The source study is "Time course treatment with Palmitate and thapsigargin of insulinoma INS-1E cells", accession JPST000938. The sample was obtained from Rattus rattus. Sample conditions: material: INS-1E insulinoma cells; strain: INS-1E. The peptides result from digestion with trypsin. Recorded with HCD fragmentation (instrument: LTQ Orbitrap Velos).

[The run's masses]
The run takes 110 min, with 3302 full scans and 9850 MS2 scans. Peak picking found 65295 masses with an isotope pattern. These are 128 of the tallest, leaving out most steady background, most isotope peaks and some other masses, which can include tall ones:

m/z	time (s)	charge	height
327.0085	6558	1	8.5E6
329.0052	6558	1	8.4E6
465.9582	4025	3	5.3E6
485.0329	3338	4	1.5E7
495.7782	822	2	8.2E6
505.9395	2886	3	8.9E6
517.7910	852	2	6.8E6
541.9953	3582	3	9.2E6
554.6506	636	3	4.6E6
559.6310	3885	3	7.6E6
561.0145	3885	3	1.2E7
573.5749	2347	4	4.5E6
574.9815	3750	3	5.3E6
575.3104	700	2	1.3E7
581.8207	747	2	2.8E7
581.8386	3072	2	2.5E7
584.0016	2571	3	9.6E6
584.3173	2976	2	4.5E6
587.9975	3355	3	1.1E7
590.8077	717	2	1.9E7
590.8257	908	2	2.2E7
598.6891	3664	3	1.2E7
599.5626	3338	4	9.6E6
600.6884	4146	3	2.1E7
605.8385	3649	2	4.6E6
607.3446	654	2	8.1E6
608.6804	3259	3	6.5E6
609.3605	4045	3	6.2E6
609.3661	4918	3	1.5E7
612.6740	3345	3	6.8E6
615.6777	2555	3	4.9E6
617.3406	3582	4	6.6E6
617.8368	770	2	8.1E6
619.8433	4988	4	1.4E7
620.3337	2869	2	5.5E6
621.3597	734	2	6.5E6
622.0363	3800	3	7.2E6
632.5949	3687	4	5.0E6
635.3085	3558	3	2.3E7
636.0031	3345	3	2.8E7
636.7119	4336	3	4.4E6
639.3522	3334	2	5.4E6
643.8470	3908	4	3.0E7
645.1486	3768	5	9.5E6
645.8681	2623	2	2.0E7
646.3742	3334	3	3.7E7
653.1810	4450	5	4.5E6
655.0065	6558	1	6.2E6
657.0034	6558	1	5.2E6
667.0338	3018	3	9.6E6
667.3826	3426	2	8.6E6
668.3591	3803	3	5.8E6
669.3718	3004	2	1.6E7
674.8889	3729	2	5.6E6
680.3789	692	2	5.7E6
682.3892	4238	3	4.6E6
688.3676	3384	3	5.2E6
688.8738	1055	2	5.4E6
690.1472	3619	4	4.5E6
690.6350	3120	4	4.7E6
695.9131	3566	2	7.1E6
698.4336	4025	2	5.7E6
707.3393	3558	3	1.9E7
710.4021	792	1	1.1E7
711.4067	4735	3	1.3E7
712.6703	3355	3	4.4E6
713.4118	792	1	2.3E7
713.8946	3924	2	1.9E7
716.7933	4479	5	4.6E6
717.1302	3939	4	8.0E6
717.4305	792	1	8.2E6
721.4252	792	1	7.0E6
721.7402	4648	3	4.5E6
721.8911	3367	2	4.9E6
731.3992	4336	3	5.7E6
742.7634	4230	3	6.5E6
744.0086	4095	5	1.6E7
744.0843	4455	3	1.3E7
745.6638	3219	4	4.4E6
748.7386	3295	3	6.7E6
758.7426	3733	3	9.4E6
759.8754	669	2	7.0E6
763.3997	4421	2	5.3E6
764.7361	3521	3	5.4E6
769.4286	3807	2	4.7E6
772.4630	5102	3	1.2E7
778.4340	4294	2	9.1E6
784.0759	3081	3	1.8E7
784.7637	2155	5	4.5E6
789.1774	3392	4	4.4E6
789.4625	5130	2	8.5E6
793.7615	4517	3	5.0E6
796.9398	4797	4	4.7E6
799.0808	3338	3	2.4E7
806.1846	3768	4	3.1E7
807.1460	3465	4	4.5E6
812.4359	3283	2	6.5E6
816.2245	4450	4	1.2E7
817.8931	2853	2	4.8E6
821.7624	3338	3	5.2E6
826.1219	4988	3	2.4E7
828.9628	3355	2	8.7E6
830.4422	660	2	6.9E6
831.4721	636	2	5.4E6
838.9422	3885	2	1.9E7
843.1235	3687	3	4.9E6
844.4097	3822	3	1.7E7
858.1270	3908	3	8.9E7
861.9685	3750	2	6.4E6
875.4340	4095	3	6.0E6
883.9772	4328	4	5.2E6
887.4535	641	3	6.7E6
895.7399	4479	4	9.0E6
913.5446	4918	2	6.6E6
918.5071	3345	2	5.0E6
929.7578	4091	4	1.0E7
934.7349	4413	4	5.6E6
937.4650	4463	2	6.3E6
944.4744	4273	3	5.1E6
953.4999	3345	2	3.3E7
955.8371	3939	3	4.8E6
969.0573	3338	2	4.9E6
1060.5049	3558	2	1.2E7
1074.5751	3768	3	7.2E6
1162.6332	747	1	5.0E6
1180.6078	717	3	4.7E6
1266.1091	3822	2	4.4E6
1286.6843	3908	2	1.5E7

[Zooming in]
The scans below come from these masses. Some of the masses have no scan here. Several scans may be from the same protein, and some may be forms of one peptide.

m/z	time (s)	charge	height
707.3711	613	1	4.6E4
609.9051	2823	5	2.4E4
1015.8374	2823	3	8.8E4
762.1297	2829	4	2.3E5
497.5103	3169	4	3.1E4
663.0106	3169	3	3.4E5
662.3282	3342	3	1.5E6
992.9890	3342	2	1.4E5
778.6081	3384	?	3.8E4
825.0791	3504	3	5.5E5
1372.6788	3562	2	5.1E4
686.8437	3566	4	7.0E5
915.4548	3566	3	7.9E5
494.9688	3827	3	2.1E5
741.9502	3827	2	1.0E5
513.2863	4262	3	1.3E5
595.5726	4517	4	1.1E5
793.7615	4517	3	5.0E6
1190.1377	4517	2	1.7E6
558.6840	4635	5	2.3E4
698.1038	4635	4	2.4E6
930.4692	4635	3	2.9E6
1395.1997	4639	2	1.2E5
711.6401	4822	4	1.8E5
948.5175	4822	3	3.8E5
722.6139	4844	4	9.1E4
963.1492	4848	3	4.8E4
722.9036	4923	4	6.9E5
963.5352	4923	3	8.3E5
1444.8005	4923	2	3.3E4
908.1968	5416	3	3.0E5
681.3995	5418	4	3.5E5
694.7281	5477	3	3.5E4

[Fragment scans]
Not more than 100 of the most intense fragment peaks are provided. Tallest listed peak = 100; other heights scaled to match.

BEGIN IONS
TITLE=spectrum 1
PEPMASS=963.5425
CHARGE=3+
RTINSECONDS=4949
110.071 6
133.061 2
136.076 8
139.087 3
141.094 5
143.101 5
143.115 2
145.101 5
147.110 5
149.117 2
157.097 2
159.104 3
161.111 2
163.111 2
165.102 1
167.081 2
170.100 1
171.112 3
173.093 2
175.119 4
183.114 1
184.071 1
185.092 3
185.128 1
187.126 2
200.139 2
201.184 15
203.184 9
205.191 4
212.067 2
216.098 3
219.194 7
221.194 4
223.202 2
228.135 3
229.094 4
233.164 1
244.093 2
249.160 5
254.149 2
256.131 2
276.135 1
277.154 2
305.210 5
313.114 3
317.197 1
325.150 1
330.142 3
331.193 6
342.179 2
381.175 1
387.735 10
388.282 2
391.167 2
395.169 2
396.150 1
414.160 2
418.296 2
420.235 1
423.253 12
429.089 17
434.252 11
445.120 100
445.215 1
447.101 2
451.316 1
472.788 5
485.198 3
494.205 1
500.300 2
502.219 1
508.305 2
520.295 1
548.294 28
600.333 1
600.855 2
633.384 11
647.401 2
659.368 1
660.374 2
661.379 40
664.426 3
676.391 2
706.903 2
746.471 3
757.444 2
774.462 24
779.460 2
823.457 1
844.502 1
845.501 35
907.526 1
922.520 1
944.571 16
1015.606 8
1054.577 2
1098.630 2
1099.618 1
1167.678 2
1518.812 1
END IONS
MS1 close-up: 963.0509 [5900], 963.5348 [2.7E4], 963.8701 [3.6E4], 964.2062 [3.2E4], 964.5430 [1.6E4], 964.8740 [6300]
Peak identities: 133.061 y1+, 664.426 y3+, 779.460 y4+, 907.526 y5+, 1054.577 y6+, 1167.678 y7+, 434.252 b1+, 548.294 b2+, 661.379 b3+, 774.462 b4+, 845.501 b5+, 944.571 b6+, 1015.606 b7+, 647.401 y3-NH3+, 757.444 b4-NH3+, 1098.630 b8-H2O+, 1099.618 b8-NH3+, 520.295 a2+, 633.384 a3+, 746.471 a4+, 330.142 int TNN, 342.179 int NNL, 676.391 int QDK[+304.2054], 823.457 int FQDK[+304.2054], 136.076 immonium Y, 305.210 tag ion
Peptide matches:
- [+304.2054]-ENIIAVATTNNLYIFQDK[+304.2054]VN - 90%
Protein: Serine/threonine-protein phosphatase 2A 55 kDa regulatory subunit B alpha isoform (Ppp2r2a, P36876, Rattus norvegicus)

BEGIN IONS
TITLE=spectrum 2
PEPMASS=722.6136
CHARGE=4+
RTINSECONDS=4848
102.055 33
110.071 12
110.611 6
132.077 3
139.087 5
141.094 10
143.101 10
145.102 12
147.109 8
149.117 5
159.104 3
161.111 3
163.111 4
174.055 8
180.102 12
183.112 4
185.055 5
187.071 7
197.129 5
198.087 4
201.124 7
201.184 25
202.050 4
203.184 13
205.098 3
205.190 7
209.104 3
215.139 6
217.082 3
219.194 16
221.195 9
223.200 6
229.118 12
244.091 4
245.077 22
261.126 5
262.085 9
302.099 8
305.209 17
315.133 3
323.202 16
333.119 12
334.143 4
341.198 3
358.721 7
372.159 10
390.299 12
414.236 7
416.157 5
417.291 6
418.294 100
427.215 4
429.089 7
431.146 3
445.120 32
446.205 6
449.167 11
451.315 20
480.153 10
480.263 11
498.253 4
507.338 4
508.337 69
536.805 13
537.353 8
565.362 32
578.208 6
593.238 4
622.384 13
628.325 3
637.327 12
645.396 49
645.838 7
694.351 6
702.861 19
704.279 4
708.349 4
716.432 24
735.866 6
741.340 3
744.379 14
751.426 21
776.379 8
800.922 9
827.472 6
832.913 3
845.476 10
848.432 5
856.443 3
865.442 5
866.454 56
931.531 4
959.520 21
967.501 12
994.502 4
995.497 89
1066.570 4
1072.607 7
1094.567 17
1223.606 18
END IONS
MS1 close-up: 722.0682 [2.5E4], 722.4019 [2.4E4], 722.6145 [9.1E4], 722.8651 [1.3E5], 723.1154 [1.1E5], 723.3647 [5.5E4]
Peak identities: 451.315 y1+, 508.337 y2+, 645.396 y3+, 323.202 y3++, 716.432 y4+, 358.721 y4++, 845.476 y5+, 959.520 y6+, 480.263 y6++, 1072.607 y7+, 536.805 y7++, 645.838 y8++, 702.861 y9++, 776.379 y10++, 832.913 y11++, 418.294 b1+, 565.362 b2+, 622.384 b3+, 751.426 b4+, 866.454 b5+, 995.497 b6+, 1094.567 b7+, 1223.606 b8+, 827.472 y5-H2O+, 414.236 y5-H2O++, 637.327 y8-NH3++, 694.351 y9-NH3++, 744.379 y10-CH4SO++, 800.922 y11-CH4SO++, 390.299 a1+, 967.501 a6+, 1066.570 a7+, 187.071 int GE, 201.124 int EV-CO, 205.098 int FG, 209.104 int AH, 217.082 int ED-CO, 229.118 int EV, 244.091 int NE, 245.077 int ED, 261.126 int LM[+15.9949], 262.085 int M[+15.9949]N, 302.099 int GED, 315.133 int NEA, 333.119 int NW[+31.9898], 334.143 int FGE, 431.146 int GEDE, 446.205 int NW[+31.9898]L, 449.167 int FGED, 480.153 int M[+15.9949]NW[+31.9898], 593.238 int LM[+15.9949]NW[+31.9898], 102.055 immonium E, 110.071 immonium H, 305.209 tag ion
Peptide matches:
- [+304.2054]-IFGEDEVELM[+15.9949]NW[+31.9898]LNEAHGK[+304.2054] - 90%
Protein: Dystonin (Dst, A0A8I5ZQD4, Rattus norvegicus)

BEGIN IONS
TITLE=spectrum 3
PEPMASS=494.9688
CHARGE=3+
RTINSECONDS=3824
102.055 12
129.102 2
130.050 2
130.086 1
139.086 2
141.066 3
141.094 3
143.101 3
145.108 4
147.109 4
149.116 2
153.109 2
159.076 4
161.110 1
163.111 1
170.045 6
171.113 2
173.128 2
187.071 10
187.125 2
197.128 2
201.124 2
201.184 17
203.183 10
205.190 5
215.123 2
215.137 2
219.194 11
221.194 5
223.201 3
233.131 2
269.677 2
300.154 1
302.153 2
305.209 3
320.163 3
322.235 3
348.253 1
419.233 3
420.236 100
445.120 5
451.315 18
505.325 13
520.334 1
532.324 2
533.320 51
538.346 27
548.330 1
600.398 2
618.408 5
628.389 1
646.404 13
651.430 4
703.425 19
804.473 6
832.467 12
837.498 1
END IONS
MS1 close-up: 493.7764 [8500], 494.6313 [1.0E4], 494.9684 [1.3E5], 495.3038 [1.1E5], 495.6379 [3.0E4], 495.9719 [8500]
Peak identities: 451.315 y1+, 538.346 y2+, 269.677 y2++, 651.430 y3+, 837.498 y5+, 420.236 b1+, 533.320 b2+, 646.404 b3+, 703.425 b4+, 832.467 b5+, 520.334 y2-H2O+, 628.389 b3-H2O+, 505.325 a2+, 618.408 a3+, 804.473 a5+, 159.076 int GE-CO, 171.113 int LG, 173.128 int LS-CO, 187.071 int GE, 201.124 int LS, 300.154 int LGE, 102.055 immonium E, 305.209 tag ion
Peptide matches:
- [+304.2054]-DLLGELSK[+304.2054] - 99%
Protein: EMSY transcriptional repressor, BRCA2 interacting (Emsy, A0A8I6ATJ6, Rattus norvegicus)

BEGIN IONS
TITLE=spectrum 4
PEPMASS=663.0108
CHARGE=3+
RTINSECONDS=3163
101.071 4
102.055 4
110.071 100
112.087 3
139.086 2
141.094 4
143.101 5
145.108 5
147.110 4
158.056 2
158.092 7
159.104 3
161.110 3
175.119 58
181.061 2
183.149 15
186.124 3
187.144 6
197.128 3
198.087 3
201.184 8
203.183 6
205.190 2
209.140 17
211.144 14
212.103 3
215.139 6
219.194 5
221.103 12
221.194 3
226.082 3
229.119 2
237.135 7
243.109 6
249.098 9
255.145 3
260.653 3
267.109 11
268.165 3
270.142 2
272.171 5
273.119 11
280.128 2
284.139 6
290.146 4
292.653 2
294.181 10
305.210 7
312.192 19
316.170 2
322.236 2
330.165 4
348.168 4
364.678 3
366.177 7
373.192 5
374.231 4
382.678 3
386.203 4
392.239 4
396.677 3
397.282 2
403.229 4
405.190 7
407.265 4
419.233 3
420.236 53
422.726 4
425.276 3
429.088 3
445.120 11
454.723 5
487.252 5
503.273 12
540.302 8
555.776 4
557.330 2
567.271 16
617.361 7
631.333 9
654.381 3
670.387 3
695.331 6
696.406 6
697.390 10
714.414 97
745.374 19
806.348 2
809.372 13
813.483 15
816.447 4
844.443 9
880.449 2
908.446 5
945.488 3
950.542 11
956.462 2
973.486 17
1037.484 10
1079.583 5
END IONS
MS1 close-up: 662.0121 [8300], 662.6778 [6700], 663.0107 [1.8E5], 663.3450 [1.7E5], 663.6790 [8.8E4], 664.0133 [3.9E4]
Peak identities: 175.119 y1+, 290.146 y2+, 403.229 y3+, 617.361 y5+, 714.414 y6+, 813.483 y7+, 950.542 y8+, 1079.583 y9+, 540.302 y9++, 420.236 b1+, 567.271 b2+, 695.331 b3+, 809.372 b4+, 908.446 b5+, 1037.484 b6+, 158.092 y1-NH3+, 273.119 y2-NH3+, 386.203 y3-NH3+, 487.252 y4-NH3+, 696.406 y6-H2O+, 697.390 y6-NH3+, 503.273 b2-CH4SO+, 631.333 b3-CH4SO+, 745.374 b4-CH4SO+, 844.443 b5-CH4SO+, 973.486 b6-CH4SO+, 392.239 a1+, 880.449 a5+, 183.149 int PL-CO, 187.144 int LT-CO, 197.128 int VP, 209.140 int HV-CO, 211.144 int PL, 215.139 int LT, 229.119 int VE, 237.135 int HV, 243.109 int QN, 249.098 int EH-H2O, 267.109 int EH, 294.181 int PLT-H2O, 312.192 int PLT, 330.165 int TLD, 348.168 int VEH-H2O, 366.177 int VEH, 425.276 int PLTL, 101.071 immonium Q, 102.055 immonium E, 110.071 immonium H, 112.087 immonium R-NH3, 305.210 tag ion
Peptide matches:
- [+304.2054]-N[+0.9840]M[+15.9949]QNVEHVPLTLDR - 99%
Protein: Proteasome subunit beta type-1 (Psmb1, P18421, Rattus norvegicus)

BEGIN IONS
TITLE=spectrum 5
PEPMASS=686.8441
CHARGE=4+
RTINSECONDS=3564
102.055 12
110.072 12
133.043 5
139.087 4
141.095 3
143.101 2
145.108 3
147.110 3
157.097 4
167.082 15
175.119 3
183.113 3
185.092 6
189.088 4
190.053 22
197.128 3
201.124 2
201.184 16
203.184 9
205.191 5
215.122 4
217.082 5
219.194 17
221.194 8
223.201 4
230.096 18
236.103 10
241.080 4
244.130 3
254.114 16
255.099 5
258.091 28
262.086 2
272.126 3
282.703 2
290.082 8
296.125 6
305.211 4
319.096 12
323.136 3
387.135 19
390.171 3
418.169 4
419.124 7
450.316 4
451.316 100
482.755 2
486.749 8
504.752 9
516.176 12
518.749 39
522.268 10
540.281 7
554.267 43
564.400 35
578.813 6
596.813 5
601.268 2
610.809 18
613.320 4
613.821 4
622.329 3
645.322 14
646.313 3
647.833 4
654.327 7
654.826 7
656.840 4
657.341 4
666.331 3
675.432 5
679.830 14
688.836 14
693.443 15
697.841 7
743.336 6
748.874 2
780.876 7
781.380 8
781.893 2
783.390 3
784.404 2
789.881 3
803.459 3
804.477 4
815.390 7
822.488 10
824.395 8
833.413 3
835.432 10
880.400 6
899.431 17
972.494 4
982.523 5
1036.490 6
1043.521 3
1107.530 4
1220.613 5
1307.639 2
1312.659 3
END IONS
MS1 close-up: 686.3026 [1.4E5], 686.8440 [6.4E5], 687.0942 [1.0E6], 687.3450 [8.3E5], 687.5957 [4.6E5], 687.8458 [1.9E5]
Peak identities: 451.316 y1+, 564.400 y2+, 282.703 y2++, 693.443 y3+, 822.488 y4+, 982.523 y5+, 540.281 y6++, 190.053 b1+, 319.096 b2+, 418.169 b3+, 784.404 b6+, 899.431 b7+, 1036.490 b8+, 518.749 b8++, 1107.530 b9+, 554.267 b9++, 1220.613 b10+, 610.809 b10++, 1307.639 b11+, 654.327 b11++, 697.841 b12++, 789.881 b14++, 833.413 b15++, 675.432 y3-H2O+, 804.477 y4-H2O+, 482.755 y5-H2O++, 255.099 b2-CH4SO+, 835.432 b7-CH4SO+, 972.494 b8-CH4SO+, 1043.521 b9-CH4SO+, 645.322 b11-H2O++, 688.836 b12-H2O++, 780.876 b14-H2O++, 781.380 b14-NH3++, 824.395 b15-H2O++, 390.171 a3+, 157.097 int SP-CO, 167.082 int SP-H2O, 183.113 int LS-H2O, 185.092 int SP, 197.128 int VP, 201.124 int LS, 230.096 int PC[+57.0215]-CO, 254.114 int SSP-H2O, 258.091 int PC[+57.0215], 262.086 int C[+57.0215]E-CO, 272.126 int SSP, 290.082 int C[+57.0215]E, 387.135 int PC[+57.0215]E, 419.124 int C[+57.0215]EE, 516.176 int PC[+57.0215]EE, 102.055 immonium E, 110.072 immonium H, 133.043 immonium C(cam), 305.211 tag ion, 654.826 b11++ isotope, 781.893 b14-NH3++ isotope
Peptide matches:
- [+42.0106]-M[+15.9949]EVPRLDHALSSPSSPC[+57.0215]EEIK[+304.2054] - 99%
Protein: Phytanoyl-CoA hydroxylase-interacting protein-like (Phyhipl, Q6AYN4, Rattus norvegicus)

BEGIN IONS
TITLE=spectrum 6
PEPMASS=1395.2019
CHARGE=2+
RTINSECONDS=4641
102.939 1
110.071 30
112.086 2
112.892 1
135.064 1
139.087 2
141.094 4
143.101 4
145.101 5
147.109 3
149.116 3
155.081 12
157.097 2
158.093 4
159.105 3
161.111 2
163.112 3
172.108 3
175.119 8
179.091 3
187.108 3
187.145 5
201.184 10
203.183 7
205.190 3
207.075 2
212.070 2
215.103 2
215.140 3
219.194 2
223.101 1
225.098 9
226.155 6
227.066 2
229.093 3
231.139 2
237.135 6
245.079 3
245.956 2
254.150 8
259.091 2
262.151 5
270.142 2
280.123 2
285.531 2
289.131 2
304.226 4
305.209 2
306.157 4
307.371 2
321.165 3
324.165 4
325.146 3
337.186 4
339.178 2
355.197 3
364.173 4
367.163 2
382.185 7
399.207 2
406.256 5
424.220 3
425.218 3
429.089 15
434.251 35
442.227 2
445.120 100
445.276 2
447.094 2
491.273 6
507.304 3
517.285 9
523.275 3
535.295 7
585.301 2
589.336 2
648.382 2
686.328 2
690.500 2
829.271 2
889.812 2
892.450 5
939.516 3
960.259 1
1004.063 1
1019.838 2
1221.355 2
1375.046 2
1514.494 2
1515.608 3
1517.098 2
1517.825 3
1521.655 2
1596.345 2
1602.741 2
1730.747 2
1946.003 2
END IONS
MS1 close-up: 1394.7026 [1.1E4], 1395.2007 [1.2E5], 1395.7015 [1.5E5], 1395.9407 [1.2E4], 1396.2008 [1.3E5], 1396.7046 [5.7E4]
Peak identities: 175.119 y1+, 262.151 y2+, 399.207 y3+, 585.301 y5+, 686.328 y6+, 939.516 y9+, 434.251 b1+, 535.295 b2+, 648.382 b3+, 892.450 b5+, 158.093 y1-NH3+, 382.185 y3-NH3+, 517.285 b2-H2O+, 406.256 a1+, 507.304 a2+, 254.150 int PGV, 306.157 int SVH-H2O, 324.165 int SVH, 355.197 int PGVT, 425.218 int TSVH, 442.227 int PGVTS, 110.071 immonium H, 112.086 immonium R-NH3, 305.209 tag ion
Peptide matches:
- [+304.2054]-ETIEDVEEM[+15.9949]LNNLPGVTSVHSR - 90%
Protein: 26S proteasome non-ATPase regulatory subunit 13 (Psmd13, B0BN93, Rattus norvegicus)

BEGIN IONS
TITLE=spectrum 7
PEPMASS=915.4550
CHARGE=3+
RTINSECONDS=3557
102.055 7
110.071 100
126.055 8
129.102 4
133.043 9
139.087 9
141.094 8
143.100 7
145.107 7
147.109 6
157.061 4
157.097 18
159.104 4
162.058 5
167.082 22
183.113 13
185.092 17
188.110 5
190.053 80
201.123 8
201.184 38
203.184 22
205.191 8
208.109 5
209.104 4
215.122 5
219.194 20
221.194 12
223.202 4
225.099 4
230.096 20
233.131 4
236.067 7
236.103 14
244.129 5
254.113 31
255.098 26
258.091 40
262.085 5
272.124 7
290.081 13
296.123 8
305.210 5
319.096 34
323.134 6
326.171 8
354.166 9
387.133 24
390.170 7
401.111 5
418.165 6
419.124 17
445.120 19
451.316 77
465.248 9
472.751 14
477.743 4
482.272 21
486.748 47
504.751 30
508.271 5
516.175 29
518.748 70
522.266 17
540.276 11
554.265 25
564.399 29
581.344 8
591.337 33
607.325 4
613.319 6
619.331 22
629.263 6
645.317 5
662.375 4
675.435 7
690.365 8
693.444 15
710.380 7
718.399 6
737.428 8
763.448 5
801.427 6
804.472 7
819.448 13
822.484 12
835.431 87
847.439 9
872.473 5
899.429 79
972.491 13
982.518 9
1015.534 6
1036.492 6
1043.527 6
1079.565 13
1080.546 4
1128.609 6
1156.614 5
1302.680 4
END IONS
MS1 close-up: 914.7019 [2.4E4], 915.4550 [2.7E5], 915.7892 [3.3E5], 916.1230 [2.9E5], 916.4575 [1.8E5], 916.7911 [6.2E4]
The same neutral mass as scan 5, at another charge and at about the same time. Recurring here: that scan's b8+, b8++, b9++, y1+, y2+, y3+, y4+ and y5+.
Peak identities: 451.316 y1+, 564.399 y2+, 693.444 y3+, 822.484 y4+, 982.518 y5+, 1079.565 y6+, 190.053 b1+, 319.096 b2+, 418.165 b3+, 899.429 b7+, 1036.492 b8+, 518.748 b8++, 554.265 b9++, 675.435 y3-H2O+, 804.472 y4-H2O+, 255.098 b2-CH4SO+, 354.166 b3-CH4SO+, 607.325 b5-CH4SO+, 835.431 b7-CH4SO+, 972.491 b8-CH4SO+, 1043.527 b9-CH4SO+, 1156.614 b10-CH4SO+, 645.317 b11-H2O++, 162.058 a1+, 390.170 a3+, 254.113 int SSP-H2O, 272.124 int SSP, 326.171 int EVP, 387.133 int PC[+57.0215]E, 401.111 int C[+57.0215]EE-H2O, 419.124 int C[+57.0215]EE, 482.272 int EVPR, 516.175 int PC[+57.0215]EE, 619.331 int PRLDH, 629.263 int PC[+57.0215]EEI, 690.365 int PRLDHA, 102.055 immonium E, 110.071 immonium H, 133.043 immonium C(cam), 305.210 tag ion
Peptide matches:
- [+42.0106]-M[+15.9949]EVPRLDHALSSPSSPC[+57.0215]EEIK[+304.2054] - 99%
Protein: Phytanoyl-CoA hydroxylase-interacting protein-like (Phyhipl, Q6AYN4, Rattus norvegicus)

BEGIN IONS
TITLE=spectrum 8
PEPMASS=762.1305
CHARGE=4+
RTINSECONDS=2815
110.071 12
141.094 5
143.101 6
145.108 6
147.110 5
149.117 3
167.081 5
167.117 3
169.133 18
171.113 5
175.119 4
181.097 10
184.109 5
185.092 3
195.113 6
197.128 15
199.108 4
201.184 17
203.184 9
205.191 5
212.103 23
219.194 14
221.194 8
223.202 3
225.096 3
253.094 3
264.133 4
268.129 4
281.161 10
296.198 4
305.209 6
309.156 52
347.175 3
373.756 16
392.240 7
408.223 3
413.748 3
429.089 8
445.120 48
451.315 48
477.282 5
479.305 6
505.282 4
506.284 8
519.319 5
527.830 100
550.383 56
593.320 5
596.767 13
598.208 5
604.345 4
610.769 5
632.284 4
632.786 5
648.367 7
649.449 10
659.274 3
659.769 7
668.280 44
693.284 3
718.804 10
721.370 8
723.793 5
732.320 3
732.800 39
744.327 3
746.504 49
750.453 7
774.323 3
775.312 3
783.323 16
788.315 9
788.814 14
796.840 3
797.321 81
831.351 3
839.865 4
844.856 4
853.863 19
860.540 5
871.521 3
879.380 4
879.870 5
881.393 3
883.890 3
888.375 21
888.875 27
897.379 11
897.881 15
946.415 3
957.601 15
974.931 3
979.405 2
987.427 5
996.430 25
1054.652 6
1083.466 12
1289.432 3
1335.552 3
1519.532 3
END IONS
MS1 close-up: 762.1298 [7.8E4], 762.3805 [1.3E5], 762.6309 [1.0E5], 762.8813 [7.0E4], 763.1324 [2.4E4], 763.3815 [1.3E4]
Peak identities: 451.315 y1+, 550.383 y2+, 649.449 y3+, 746.504 y4+, 373.756 y4++, 860.540 y5+, 957.601 y6+, 479.305 y6++, 1054.652 y7+, 527.830 y7++, 392.240 b1+, 506.284 b2+, 593.320 b3+, 721.370 b4+, 996.430 b6+, 1083.466 b7+, 610.769 b8++, 1335.552 b9+, 668.280 b9++, 732.800 b10++, 797.321 b11++, 853.863 b12++, 897.379 b13++, 519.319 y7-NH3++, 979.405 b6-NH3+, 659.274 b9-H2O++, 659.769 b9-NH3++, 723.793 b10-H2O++, 788.315 b11-H2O++, 788.814 b11-NH3++, 844.856 b12-H2O++, 888.375 b13-H2O++, 888.875 b13-NH3++, 987.427 b15-H2O++, 167.081 int SP-H2O, 167.117 int PP-CO, 169.133 int PV-CO, 171.113 int PT-CO, 181.097 int PT-H2O, 184.109 int PN-CO, 185.092 int SP, 195.113 int PP, 197.128 int PV, 199.108 int PT, 212.103 int PN, 225.096 int SH, 253.094 int HD, 296.198 int PVV, 309.156 int PPN, 408.223 int PNPV, 505.282 int PPNPV, 604.345 int PPNPVV, 110.071 immonium H, 305.209 tag ion, 897.881 b13++ isotope
Peptide matches:
- [+304.2054]-SNSQC[+57.0215]DSHDEEISPTPPNPVVK[+304.2054] - 99%
Protein: cAMP-dependent protein kinase type I-beta regulatory subunit (Prkar1b, P81377, Rattus norvegicus)

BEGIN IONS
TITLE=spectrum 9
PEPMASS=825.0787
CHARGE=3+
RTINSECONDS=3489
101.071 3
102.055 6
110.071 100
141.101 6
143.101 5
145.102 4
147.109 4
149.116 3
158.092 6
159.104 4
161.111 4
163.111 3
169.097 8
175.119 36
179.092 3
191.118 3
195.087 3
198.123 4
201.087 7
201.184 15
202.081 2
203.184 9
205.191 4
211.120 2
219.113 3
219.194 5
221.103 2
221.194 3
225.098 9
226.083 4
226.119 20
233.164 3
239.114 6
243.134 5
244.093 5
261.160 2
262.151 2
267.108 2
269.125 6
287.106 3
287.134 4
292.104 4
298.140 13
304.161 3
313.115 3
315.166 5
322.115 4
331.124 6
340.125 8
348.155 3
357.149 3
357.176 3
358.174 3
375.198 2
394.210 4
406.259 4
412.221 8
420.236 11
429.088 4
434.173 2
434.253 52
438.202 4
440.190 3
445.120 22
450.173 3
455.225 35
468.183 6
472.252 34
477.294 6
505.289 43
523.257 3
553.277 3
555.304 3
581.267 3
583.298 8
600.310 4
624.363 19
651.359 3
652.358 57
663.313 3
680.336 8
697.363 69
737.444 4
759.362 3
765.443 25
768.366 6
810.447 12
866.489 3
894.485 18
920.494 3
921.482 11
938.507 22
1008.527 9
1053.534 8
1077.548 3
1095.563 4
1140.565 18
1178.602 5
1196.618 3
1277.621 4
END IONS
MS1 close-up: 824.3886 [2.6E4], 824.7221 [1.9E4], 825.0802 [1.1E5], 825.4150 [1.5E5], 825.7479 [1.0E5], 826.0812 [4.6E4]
Peak identities: none
Peptide matches: no reliable match

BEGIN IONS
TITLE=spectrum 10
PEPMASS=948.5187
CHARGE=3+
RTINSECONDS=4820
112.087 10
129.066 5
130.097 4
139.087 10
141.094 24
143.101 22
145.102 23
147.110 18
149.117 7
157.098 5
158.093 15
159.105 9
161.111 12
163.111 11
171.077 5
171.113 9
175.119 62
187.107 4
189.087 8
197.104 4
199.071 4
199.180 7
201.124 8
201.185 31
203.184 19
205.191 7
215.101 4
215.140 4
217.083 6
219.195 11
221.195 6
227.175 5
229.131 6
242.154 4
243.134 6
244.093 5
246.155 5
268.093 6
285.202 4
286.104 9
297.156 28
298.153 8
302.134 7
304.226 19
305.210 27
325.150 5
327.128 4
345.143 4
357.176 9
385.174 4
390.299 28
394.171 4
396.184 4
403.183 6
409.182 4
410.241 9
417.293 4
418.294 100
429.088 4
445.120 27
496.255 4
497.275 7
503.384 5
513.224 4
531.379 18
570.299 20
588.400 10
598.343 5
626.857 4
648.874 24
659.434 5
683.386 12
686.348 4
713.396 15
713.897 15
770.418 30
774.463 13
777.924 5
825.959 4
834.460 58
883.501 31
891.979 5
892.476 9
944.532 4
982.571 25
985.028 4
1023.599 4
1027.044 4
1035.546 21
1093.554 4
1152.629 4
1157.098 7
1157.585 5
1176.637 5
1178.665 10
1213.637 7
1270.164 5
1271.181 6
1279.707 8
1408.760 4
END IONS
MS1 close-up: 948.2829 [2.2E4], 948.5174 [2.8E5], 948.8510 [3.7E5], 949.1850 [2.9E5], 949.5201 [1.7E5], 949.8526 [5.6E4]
Peak identities: 175.119 y1+, 246.155 y2+, 570.299 y6+, 683.386 y7+, 770.418 y8+, 883.501 y9+, 982.571 y10+, 598.343 y12++, 648.874 y13++, 713.396 y14++, 777.924 y15++, 834.460 y16++, 891.979 y17++, 985.028 y19++, 1035.546 y20++, 1157.098 y23++, 1213.637 y24++, 418.294 b1+, 531.379 b2+, 588.400 b3+, 659.434 b4+, 774.463 b5+, 1176.637 b9+, 158.093 y1-NH3+, 229.131 y2-NH3+, 496.255 y5-NH3+, 1178.665 y12-NH3+, 1279.707 y13-NH3+, 1408.760 y14-NH3+, 825.959 y16-NH3++, 1027.044 y20-NH3++, 944.532 b7-H2O+, 390.299 a1+, 503.384 a2+, 129.066 int GA, 171.077 int TS-H2O, 171.113 int LG, 187.107 int SV, 189.087 int TS, 199.071 int DT-H2O, 201.124 int LS, 215.101 int VD, 215.140 int LE-CO, 217.083 int DT, 242.154 int LGA, 243.134 int LE, 244.093 int GAD, 302.134 int SVD, 325.150 int IGD[-18.0106]G, 345.143 int GADT, 357.176 int LGAD, 403.183 int DTSV, 112.087 immonium R-NH3, 305.210 tag ion, 713.897 y14++ isotope, 892.476 y17++ isotope, 1157.585 y23++ isotope
Peptide matches:
- [+304.2054]-ILGADTSVDLEETGRVLSIGD[-18.0106]GIAR - 85%
- something unlisted - 15%
Protein: ATP synthase F(1) complex subunit alpha, mitochondrial (Atp5f1a, P15999, Rattus norvegicus)

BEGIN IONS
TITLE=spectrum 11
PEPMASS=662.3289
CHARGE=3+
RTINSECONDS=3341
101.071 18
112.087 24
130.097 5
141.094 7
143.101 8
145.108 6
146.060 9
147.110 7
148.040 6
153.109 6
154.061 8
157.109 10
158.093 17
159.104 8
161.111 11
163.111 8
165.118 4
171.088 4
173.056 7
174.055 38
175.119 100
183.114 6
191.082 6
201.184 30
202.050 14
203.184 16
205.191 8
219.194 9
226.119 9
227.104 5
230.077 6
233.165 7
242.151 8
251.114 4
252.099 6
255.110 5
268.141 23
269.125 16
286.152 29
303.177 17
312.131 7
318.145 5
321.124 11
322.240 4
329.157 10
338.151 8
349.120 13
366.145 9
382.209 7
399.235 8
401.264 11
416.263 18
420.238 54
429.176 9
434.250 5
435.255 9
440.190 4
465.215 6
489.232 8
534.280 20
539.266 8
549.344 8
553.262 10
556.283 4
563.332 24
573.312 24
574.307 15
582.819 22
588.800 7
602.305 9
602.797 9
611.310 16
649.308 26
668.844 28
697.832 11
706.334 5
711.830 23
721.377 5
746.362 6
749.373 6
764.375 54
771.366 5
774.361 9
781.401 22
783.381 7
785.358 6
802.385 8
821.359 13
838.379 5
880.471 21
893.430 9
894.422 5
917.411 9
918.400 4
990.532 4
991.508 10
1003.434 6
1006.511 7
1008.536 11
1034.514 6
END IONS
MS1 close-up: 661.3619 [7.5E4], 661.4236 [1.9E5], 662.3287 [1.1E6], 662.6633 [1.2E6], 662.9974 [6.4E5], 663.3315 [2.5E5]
Peak identities: 175.119 y1+, 303.177 y2+, 416.263 y3+, 563.332 y4+, 781.401 y5+, 880.471 y6+, 1008.536 y7+, 582.819 y8++, 668.844 y10++, 783.381 y12++, 420.238 b1+, 534.280 b2+, 649.308 b3+, 706.334 b4+, 821.359 b5+, 489.232 b6++, 553.262 b7++, 602.797 b8++, 711.830 b9++, 785.358 b10++, 157.109 y1-H2O+, 158.093 y1-NH3+, 286.152 y2-NH3+, 399.235 y3-NH3+, 764.375 y5-NH3+, 991.508 y7-NH3+, 574.307 y8-NH3++, 774.361 y12-H2O++, 173.056 int DG, 230.077 int ND, 242.151 int LQ, 318.145 int VW[+31.9898], 329.157 int GDR, 338.151 int W[+31.9898]F-CO, 366.145 int W[+31.9898]F, 465.215 int VW[+31.9898]F, 602.305 int RQVW[+31.9898], 101.071 immonium Q, 112.087 immonium R-NH3
Peptide matches:
- [+304.2054]-DNDGDRQVW[+31.9898]FLQR - 90%
Protein: von Willebrand factor A domain containing 5B2 (Vwa5b2, D4A7U5, Rattus norvegicus)

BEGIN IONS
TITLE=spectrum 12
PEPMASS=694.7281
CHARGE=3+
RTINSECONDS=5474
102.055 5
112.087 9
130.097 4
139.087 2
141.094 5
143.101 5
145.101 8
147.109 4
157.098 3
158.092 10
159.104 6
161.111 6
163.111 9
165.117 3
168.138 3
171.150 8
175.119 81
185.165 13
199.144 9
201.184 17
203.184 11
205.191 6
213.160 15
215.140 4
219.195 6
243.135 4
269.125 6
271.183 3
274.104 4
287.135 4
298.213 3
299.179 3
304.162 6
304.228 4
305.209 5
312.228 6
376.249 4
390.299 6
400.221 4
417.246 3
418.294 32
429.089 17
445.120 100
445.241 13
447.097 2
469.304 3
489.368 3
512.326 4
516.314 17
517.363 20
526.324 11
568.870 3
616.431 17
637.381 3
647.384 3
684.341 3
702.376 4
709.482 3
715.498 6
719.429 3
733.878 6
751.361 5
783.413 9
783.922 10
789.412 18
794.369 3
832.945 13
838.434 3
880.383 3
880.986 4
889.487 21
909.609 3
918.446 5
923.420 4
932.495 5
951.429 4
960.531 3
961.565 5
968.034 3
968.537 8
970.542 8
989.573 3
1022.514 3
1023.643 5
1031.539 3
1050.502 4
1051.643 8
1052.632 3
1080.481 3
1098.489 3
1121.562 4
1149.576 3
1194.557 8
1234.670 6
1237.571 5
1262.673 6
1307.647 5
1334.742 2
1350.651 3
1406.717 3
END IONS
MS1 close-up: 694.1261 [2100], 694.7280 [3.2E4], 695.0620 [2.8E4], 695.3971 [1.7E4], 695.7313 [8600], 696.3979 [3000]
Peak identities: none
Peptide matches: no peptide assigned

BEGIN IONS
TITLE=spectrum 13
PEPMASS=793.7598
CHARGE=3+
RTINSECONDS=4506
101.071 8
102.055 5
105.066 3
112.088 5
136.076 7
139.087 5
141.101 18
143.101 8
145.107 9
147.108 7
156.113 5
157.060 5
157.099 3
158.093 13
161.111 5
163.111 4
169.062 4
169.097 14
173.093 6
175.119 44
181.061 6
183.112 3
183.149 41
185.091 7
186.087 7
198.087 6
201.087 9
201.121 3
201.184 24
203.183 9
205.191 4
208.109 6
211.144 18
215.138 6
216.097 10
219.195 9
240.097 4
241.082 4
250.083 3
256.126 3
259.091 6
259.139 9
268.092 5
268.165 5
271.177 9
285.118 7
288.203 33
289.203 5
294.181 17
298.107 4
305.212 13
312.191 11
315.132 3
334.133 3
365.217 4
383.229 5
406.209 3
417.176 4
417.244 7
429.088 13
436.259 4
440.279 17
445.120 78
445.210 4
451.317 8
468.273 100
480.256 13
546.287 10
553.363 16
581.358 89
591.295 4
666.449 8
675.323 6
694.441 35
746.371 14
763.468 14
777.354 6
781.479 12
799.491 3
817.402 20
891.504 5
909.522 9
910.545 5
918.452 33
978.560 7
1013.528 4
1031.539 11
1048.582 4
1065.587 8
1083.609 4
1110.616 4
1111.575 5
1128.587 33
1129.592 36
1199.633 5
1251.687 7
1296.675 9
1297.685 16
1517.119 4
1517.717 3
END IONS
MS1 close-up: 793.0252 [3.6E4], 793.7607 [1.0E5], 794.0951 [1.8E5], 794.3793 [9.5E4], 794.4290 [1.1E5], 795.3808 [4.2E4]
Peak identities: 175.119 y1+, 288.203 y2+, 417.244 y3+, 546.287 y4+, 675.323 y5+, 746.371 y6+, 817.402 y7+, 918.452 y8+, 1031.539 y9+, 1128.587 y10+, 1199.633 y11+, 1296.675 y12+, 468.273 b1+, 581.358 b2+, 694.441 b3+, 781.479 b4+, 909.522 b5+, 1083.609 b7+, 1251.687 b9+, 158.093 y1-NH3+, 271.177 y2-NH3+, 1013.528 y9-H2O+, 1111.575 y10-NH3+, 763.468 b4-H2O+, 978.560 b6-H2O+, 1065.587 b7-H2O+, 440.279 a1+, 553.363 a2+, 666.449 a3+, 141.101 int PA-CO, 157.099 int SP-CO, 169.097 int PA, 173.093 int TA, 183.112 int LS-H2O, 183.149 int PL-CO, 185.091 int SP, 198.087 int SQ-H2O, 201.087 int AE, 201.121 int LS, 211.144 int PL, 215.138 int LT, 216.097 int SQ, 241.082 int EE-H2O, 256.126 int SPA, 259.091 int EE, 294.181 int PLT-H2O, 312.191 int PLT, 383.229 int APLT, 101.071 immonium Q, 102.055 immonium E, 112.088 immonium R-NH3, 136.076 immonium Y, 305.212 tag ion, 289.203 y2+ isotope, 1129.592 y10+ isotope
Peptide matches:
- [+304.2054]-YLLSQSSPAPLTAAEEELR - 99%
Protein: Twinfilin-1 (Twf1, Q5RJR2, Rattus norvegicus)

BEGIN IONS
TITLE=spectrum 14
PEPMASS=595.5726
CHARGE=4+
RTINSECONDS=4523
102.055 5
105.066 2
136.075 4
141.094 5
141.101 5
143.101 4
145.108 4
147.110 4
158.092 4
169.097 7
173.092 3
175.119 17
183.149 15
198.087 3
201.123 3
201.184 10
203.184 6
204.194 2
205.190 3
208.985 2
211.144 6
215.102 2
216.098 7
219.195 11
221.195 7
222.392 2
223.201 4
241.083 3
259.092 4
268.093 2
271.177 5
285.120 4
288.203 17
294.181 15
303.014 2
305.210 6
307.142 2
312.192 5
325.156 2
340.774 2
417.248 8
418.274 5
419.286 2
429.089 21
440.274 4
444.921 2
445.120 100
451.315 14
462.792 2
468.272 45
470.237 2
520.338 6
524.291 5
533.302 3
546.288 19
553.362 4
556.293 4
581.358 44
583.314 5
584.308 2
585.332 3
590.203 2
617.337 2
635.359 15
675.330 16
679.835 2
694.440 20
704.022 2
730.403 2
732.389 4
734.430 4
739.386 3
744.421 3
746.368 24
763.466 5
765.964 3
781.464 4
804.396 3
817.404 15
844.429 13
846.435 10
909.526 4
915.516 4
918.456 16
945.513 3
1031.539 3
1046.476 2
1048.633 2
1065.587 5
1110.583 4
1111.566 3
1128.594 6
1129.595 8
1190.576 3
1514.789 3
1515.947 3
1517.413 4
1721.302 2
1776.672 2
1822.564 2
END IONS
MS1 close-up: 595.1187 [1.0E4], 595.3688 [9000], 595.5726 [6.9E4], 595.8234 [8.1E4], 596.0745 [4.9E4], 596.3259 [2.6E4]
The same neutral mass as scan 13, at another charge and at about the same time. Recurring here: that scan's y3+, y4+, y5+, y6+, y7+, y8+, y9+ and y10+.
Peak identities: 175.119 y1+, 288.203 y2+, 417.248 y3+, 546.288 y4+, 675.330 y5+, 746.368 y6+, 817.404 y7+, 918.456 y8+, 1031.539 y9+, 1128.594 y10+, 468.272 b1+, 581.358 b2+, 694.440 b3+, 781.464 b4+, 909.526 b5+, 158.092 y1-NH3+, 271.177 y2-NH3+, 1110.583 y10-H2O+, 1111.566 y10-NH3+, 556.293 y10-NH3++, 763.466 b4-H2O+, 1065.587 b7-H2O+, 440.274 a1+, 553.362 a2+, 141.101 int PA-CO, 169.097 int PA, 173.092 int TA, 183.149 int PL-CO, 198.087 int SQ-H2O, 201.123 int LS, 211.144 int PL, 216.098 int SQ, 241.083 int EE-H2O, 259.092 int EE, 294.181 int PLT-H2O, 312.192 int PLT, 583.314 int PLTAAE, 102.055 immonium E, 136.075 immonium Y, 305.210 tag ion, 584.308 int PLTAAE isotope, 1129.595 y10+ isotope
Peptide matches:
- [+304.2054]-YLLSQSSPAPLTAAEEELR - 99%
Protein: Twinfilin-1 (Twf1, Q5RJR2, Rattus norvegicus)

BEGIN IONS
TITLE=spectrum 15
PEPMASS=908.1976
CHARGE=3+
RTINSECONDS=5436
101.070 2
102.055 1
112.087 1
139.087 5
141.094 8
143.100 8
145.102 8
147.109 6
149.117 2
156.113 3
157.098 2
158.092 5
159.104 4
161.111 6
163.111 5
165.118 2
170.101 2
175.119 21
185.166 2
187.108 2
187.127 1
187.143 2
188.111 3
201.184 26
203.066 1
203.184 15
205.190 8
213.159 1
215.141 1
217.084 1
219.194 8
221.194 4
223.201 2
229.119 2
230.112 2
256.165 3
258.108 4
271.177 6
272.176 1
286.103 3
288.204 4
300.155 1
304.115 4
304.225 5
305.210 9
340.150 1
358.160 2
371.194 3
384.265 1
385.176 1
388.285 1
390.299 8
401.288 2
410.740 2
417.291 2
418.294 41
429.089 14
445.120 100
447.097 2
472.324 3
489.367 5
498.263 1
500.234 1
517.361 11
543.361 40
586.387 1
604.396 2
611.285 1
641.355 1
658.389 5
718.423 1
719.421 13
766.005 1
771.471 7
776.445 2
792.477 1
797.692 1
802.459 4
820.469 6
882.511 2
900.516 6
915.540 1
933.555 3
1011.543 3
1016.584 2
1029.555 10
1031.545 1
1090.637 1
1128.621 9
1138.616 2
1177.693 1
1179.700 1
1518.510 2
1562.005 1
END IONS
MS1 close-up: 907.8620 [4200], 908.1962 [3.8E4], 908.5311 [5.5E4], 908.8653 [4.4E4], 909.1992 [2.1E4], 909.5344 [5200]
Peak identities: 175.119 y1+, 288.204 y2+, 401.288 y3+, 472.324 y4+, 543.361 y5+, 658.389 y6+, 771.471 y7+, 900.516 y8+, 1029.555 y9+, 1128.621 y10+, 418.294 b1+, 517.361 b2+, 604.396 b3+, 719.421 b4+, 820.469 b5+, 933.555 b6+, 158.092 y1-NH3+, 271.177 y2-NH3+, 384.265 y3-NH3+, 641.355 y6-NH3+, 882.511 y8-H2O+, 1011.543 y9-H2O+, 586.387 b3-H2O+, 802.459 b5-H2O+, 915.540 b6-H2O+, 1016.584 b7-H2O+, 390.299 a1+, 489.367 a2+, 792.477 a5+, 187.108 int VS, 187.143 int TI-CO, 203.066 int SD, 215.141 int TI, 217.084 int DT, 229.119 int VE, 230.112 int TQ, 256.165 int AAI, 258.108 int DAA, 286.103 int SDT-H2O, 300.155 int IDA, 304.115 int SDT, 340.150 int VEE-H2O, 358.160 int VEE, 371.194 int IDAA, 101.070 immonium Q, 102.055 immonium E, 112.087 immonium R-NH3, 305.210 tag ion, 272.176 y2-NH3+ isotope
Peptide matches:
- [+304.2054]-LVSDTITQK[+304.2054]VEEIDAAILR - 99%
Protein: Dystonin (Dst, A0A8I5ZQD4, Rattus norvegicus)

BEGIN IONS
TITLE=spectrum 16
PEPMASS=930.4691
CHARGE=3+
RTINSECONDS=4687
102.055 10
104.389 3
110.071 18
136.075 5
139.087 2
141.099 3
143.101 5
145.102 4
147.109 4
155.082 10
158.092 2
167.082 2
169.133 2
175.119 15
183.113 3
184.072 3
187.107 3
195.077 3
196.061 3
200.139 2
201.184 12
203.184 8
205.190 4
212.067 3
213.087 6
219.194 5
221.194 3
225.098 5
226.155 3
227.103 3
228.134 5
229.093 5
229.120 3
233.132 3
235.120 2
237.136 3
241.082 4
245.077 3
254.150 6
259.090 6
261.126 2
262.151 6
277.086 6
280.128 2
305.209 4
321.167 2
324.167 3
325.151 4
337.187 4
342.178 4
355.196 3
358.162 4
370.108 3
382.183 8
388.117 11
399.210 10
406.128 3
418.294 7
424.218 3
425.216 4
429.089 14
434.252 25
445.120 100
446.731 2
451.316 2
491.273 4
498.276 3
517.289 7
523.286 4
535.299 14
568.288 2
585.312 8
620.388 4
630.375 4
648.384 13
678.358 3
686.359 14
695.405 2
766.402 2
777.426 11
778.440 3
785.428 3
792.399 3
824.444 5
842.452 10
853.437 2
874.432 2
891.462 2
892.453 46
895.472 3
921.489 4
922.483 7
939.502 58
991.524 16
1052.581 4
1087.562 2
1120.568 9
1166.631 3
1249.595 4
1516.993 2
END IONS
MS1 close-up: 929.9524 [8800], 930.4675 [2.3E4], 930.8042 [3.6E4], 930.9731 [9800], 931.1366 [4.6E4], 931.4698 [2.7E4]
The same neutral mass as scan 6, at another charge. The peaks in common include that scan's b2+, b3+, b5+, y1+, y2+, y3+, y5+ and y9+.
Peak identities: 175.119 y1+, 262.151 y2+, 399.210 y3+, 498.276 y4+, 585.312 y5+, 686.359 y6+, 785.428 y7+, 842.452 y8+, 939.502 y9+, 1052.581 y10+, 1166.631 y11+, 434.252 b1+, 535.299 b2+, 648.384 b3+, 777.426 b4+, 892.453 b5+, 991.524 b6+, 1120.568 b7+, 1249.595 b8+, 158.092 y1-NH3+, 382.183 y3-NH3+, 568.288 y5-NH3+, 824.444 y8-H2O+, 921.489 y9-H2O+, 922.483 y9-NH3+, 517.289 b2-H2O+, 630.375 b3-H2O+, 874.432 b5-H2O+, 620.388 a3+, 155.082 int PG, 187.107 int SV, 200.139 int LN-CO, 225.098 int HS, 228.134 int LN, 229.093 int NN, 229.120 int VE, 233.132 int M[+15.9949]L-CO, 237.136 int VH, 241.082 int EE-H2O, 245.077 int ED, 254.150 int PGV, 259.090 int EE, 261.126 int M[+15.9949]L, 277.086 int EM[+15.9949], 324.167 int SVH, 342.178 int LNN, 355.196 int PGVT, 358.162 int IED, 388.117 int EEM[+15.9949]-H2O, 406.128 int EEM[+15.9949], 425.216 int TSVH, 102.055 immonium E, 110.071 immonium H, 305.209 tag ion, 778.440 b4+ isotope
Peptide matches:
- [+304.2054]-ETIEDVEEM[+15.9949]LNNLPGVTSVHSR - 99%
Protein: 26S proteasome non-ATPase regulatory subunit 13 (Psmd13, B0BN93, Rattus norvegicus)

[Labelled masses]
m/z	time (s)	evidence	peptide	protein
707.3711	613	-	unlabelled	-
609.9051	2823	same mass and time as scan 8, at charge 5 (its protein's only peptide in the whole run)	[+304.2054]-SNSQC[+57.0215]DSHDEEISPTPPNPVVK[+304.2054]	Prkar1b (rests on one peptide)
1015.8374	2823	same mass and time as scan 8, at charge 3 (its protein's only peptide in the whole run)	[+304.2054]-SNSQC[+57.0215]DSHDEEISPTPPNPVVK[+304.2054]	Prkar1b (rests on one peptide)
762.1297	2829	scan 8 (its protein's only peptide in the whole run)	[+304.2054]-SNSQC[+57.0215]DSHDEEISPTPPNPVVK[+304.2054]	Prkar1b (rests on one peptide)
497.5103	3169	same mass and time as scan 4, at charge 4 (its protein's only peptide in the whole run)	[+304.2054]-N[+0.9840]M[+15.9949]QNVEHVPLTLDR	Psmb1 (rests on one peptide)
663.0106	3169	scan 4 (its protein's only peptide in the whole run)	[+304.2054]-N[+0.9840]M[+15.9949]QNVEHVPLTLDR	Psmb1 (rests on one peptide)
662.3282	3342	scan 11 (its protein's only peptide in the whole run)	[+304.2054]-DNDGDRQVW[+31.9898]FLQR	Vwa5b2 (rests on one peptide)
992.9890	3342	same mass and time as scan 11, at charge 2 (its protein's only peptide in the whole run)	[+304.2054]-DNDGDRQVW[+31.9898]FLQR	Vwa5b2 (rests on one peptide)
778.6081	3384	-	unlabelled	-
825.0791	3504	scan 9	unlabelled	-
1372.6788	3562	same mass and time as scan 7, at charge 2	[+42.0106]-M[+15.9949]EVPRLDHALSSPSSPC[+57.0215]EEIK[+304.2054]	Phyhipl
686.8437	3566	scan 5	[+42.0106]-M[+15.9949]EVPRLDHALSSPSSPC[+57.0215]EEIK[+304.2054]	Phyhipl
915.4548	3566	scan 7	[+42.0106]-M[+15.9949]EVPRLDHALSSPSSPC[+57.0215]EEIK[+304.2054]	Phyhipl
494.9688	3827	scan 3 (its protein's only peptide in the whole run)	[+304.2054]-DLLGELSK[+304.2054]	Emsy (rests on one peptide)
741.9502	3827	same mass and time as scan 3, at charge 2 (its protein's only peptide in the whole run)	[+304.2054]-DLLGELSK[+304.2054]	Emsy (rests on one peptide)
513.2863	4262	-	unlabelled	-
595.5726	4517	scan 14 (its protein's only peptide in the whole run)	[+304.2054]-YLLSQSSPAPLTAAEEELR	Twf1 (rests on one peptide)
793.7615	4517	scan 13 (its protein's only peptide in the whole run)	[+304.2054]-YLLSQSSPAPLTAAEEELR	Twf1 (rests on one peptide)
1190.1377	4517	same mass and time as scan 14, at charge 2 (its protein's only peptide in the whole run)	[+304.2054]-YLLSQSSPAPLTAAEEELR	Twf1 (rests on one peptide)
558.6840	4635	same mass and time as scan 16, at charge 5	[+304.2054]-ETIEDVEEM[+15.9949]LNNLPGVTSVHSR	Psmd13
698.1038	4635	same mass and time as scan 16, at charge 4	[+304.2054]-ETIEDVEEM[+15.9949]LNNLPGVTSVHSR	Psmd13
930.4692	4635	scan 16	[+304.2054]-ETIEDVEEM[+15.9949]LNNLPGVTSVHSR	Psmd13
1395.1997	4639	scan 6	[+304.2054]-ETIEDVEEM[+15.9949]LNNLPGVTSVHSR	Psmd13
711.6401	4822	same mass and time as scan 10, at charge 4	[+304.2054]-ILGADTSVDLEETGRVLSIGD[-18.0106]GIAR	Atp5f1a
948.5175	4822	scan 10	[+304.2054]-ILGADTSVDLEETGRVLSIGD[-18.0106]GIAR	Atp5f1a
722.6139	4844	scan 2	[+304.2054]-IFGEDEVELM[+15.9949]NW[+31.9898]LNEAHGK[+304.2054]	Dst
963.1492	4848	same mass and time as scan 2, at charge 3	[+304.2054]-IFGEDEVELM[+15.9949]NW[+31.9898]LNEAHGK[+304.2054]	Dst
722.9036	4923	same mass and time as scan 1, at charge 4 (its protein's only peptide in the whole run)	[+304.2054]-ENIIAVATTNNLYIFQDK[+304.2054]VN	Ppp2r2a (rests on one peptide)
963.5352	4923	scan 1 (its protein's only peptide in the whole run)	[+304.2054]-ENIIAVATTNNLYIFQDK[+304.2054]VN	Ppp2r2a (rests on one peptide)
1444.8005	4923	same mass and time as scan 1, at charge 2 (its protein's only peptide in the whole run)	[+304.2054]-ENIIAVATTNNLYIFQDK[+304.2054]VN	Ppp2r2a (rests on one peptide)
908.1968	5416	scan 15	[+304.2054]-LVSDTITQK[+304.2054]VEEIDAAILR	Dst
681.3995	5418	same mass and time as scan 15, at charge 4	[+304.2054]-LVSDTITQK[+304.2054]VEEIDAAILR	Dst
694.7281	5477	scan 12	unlabelled	-

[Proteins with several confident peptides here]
- Scans 2 and 15: 2 peptides of Dystonin (Dst, A0A8I5ZQD4, Rattus norvegicus). These scans cover residues 5707-5725 and 5904-5922 of its 7701 residues.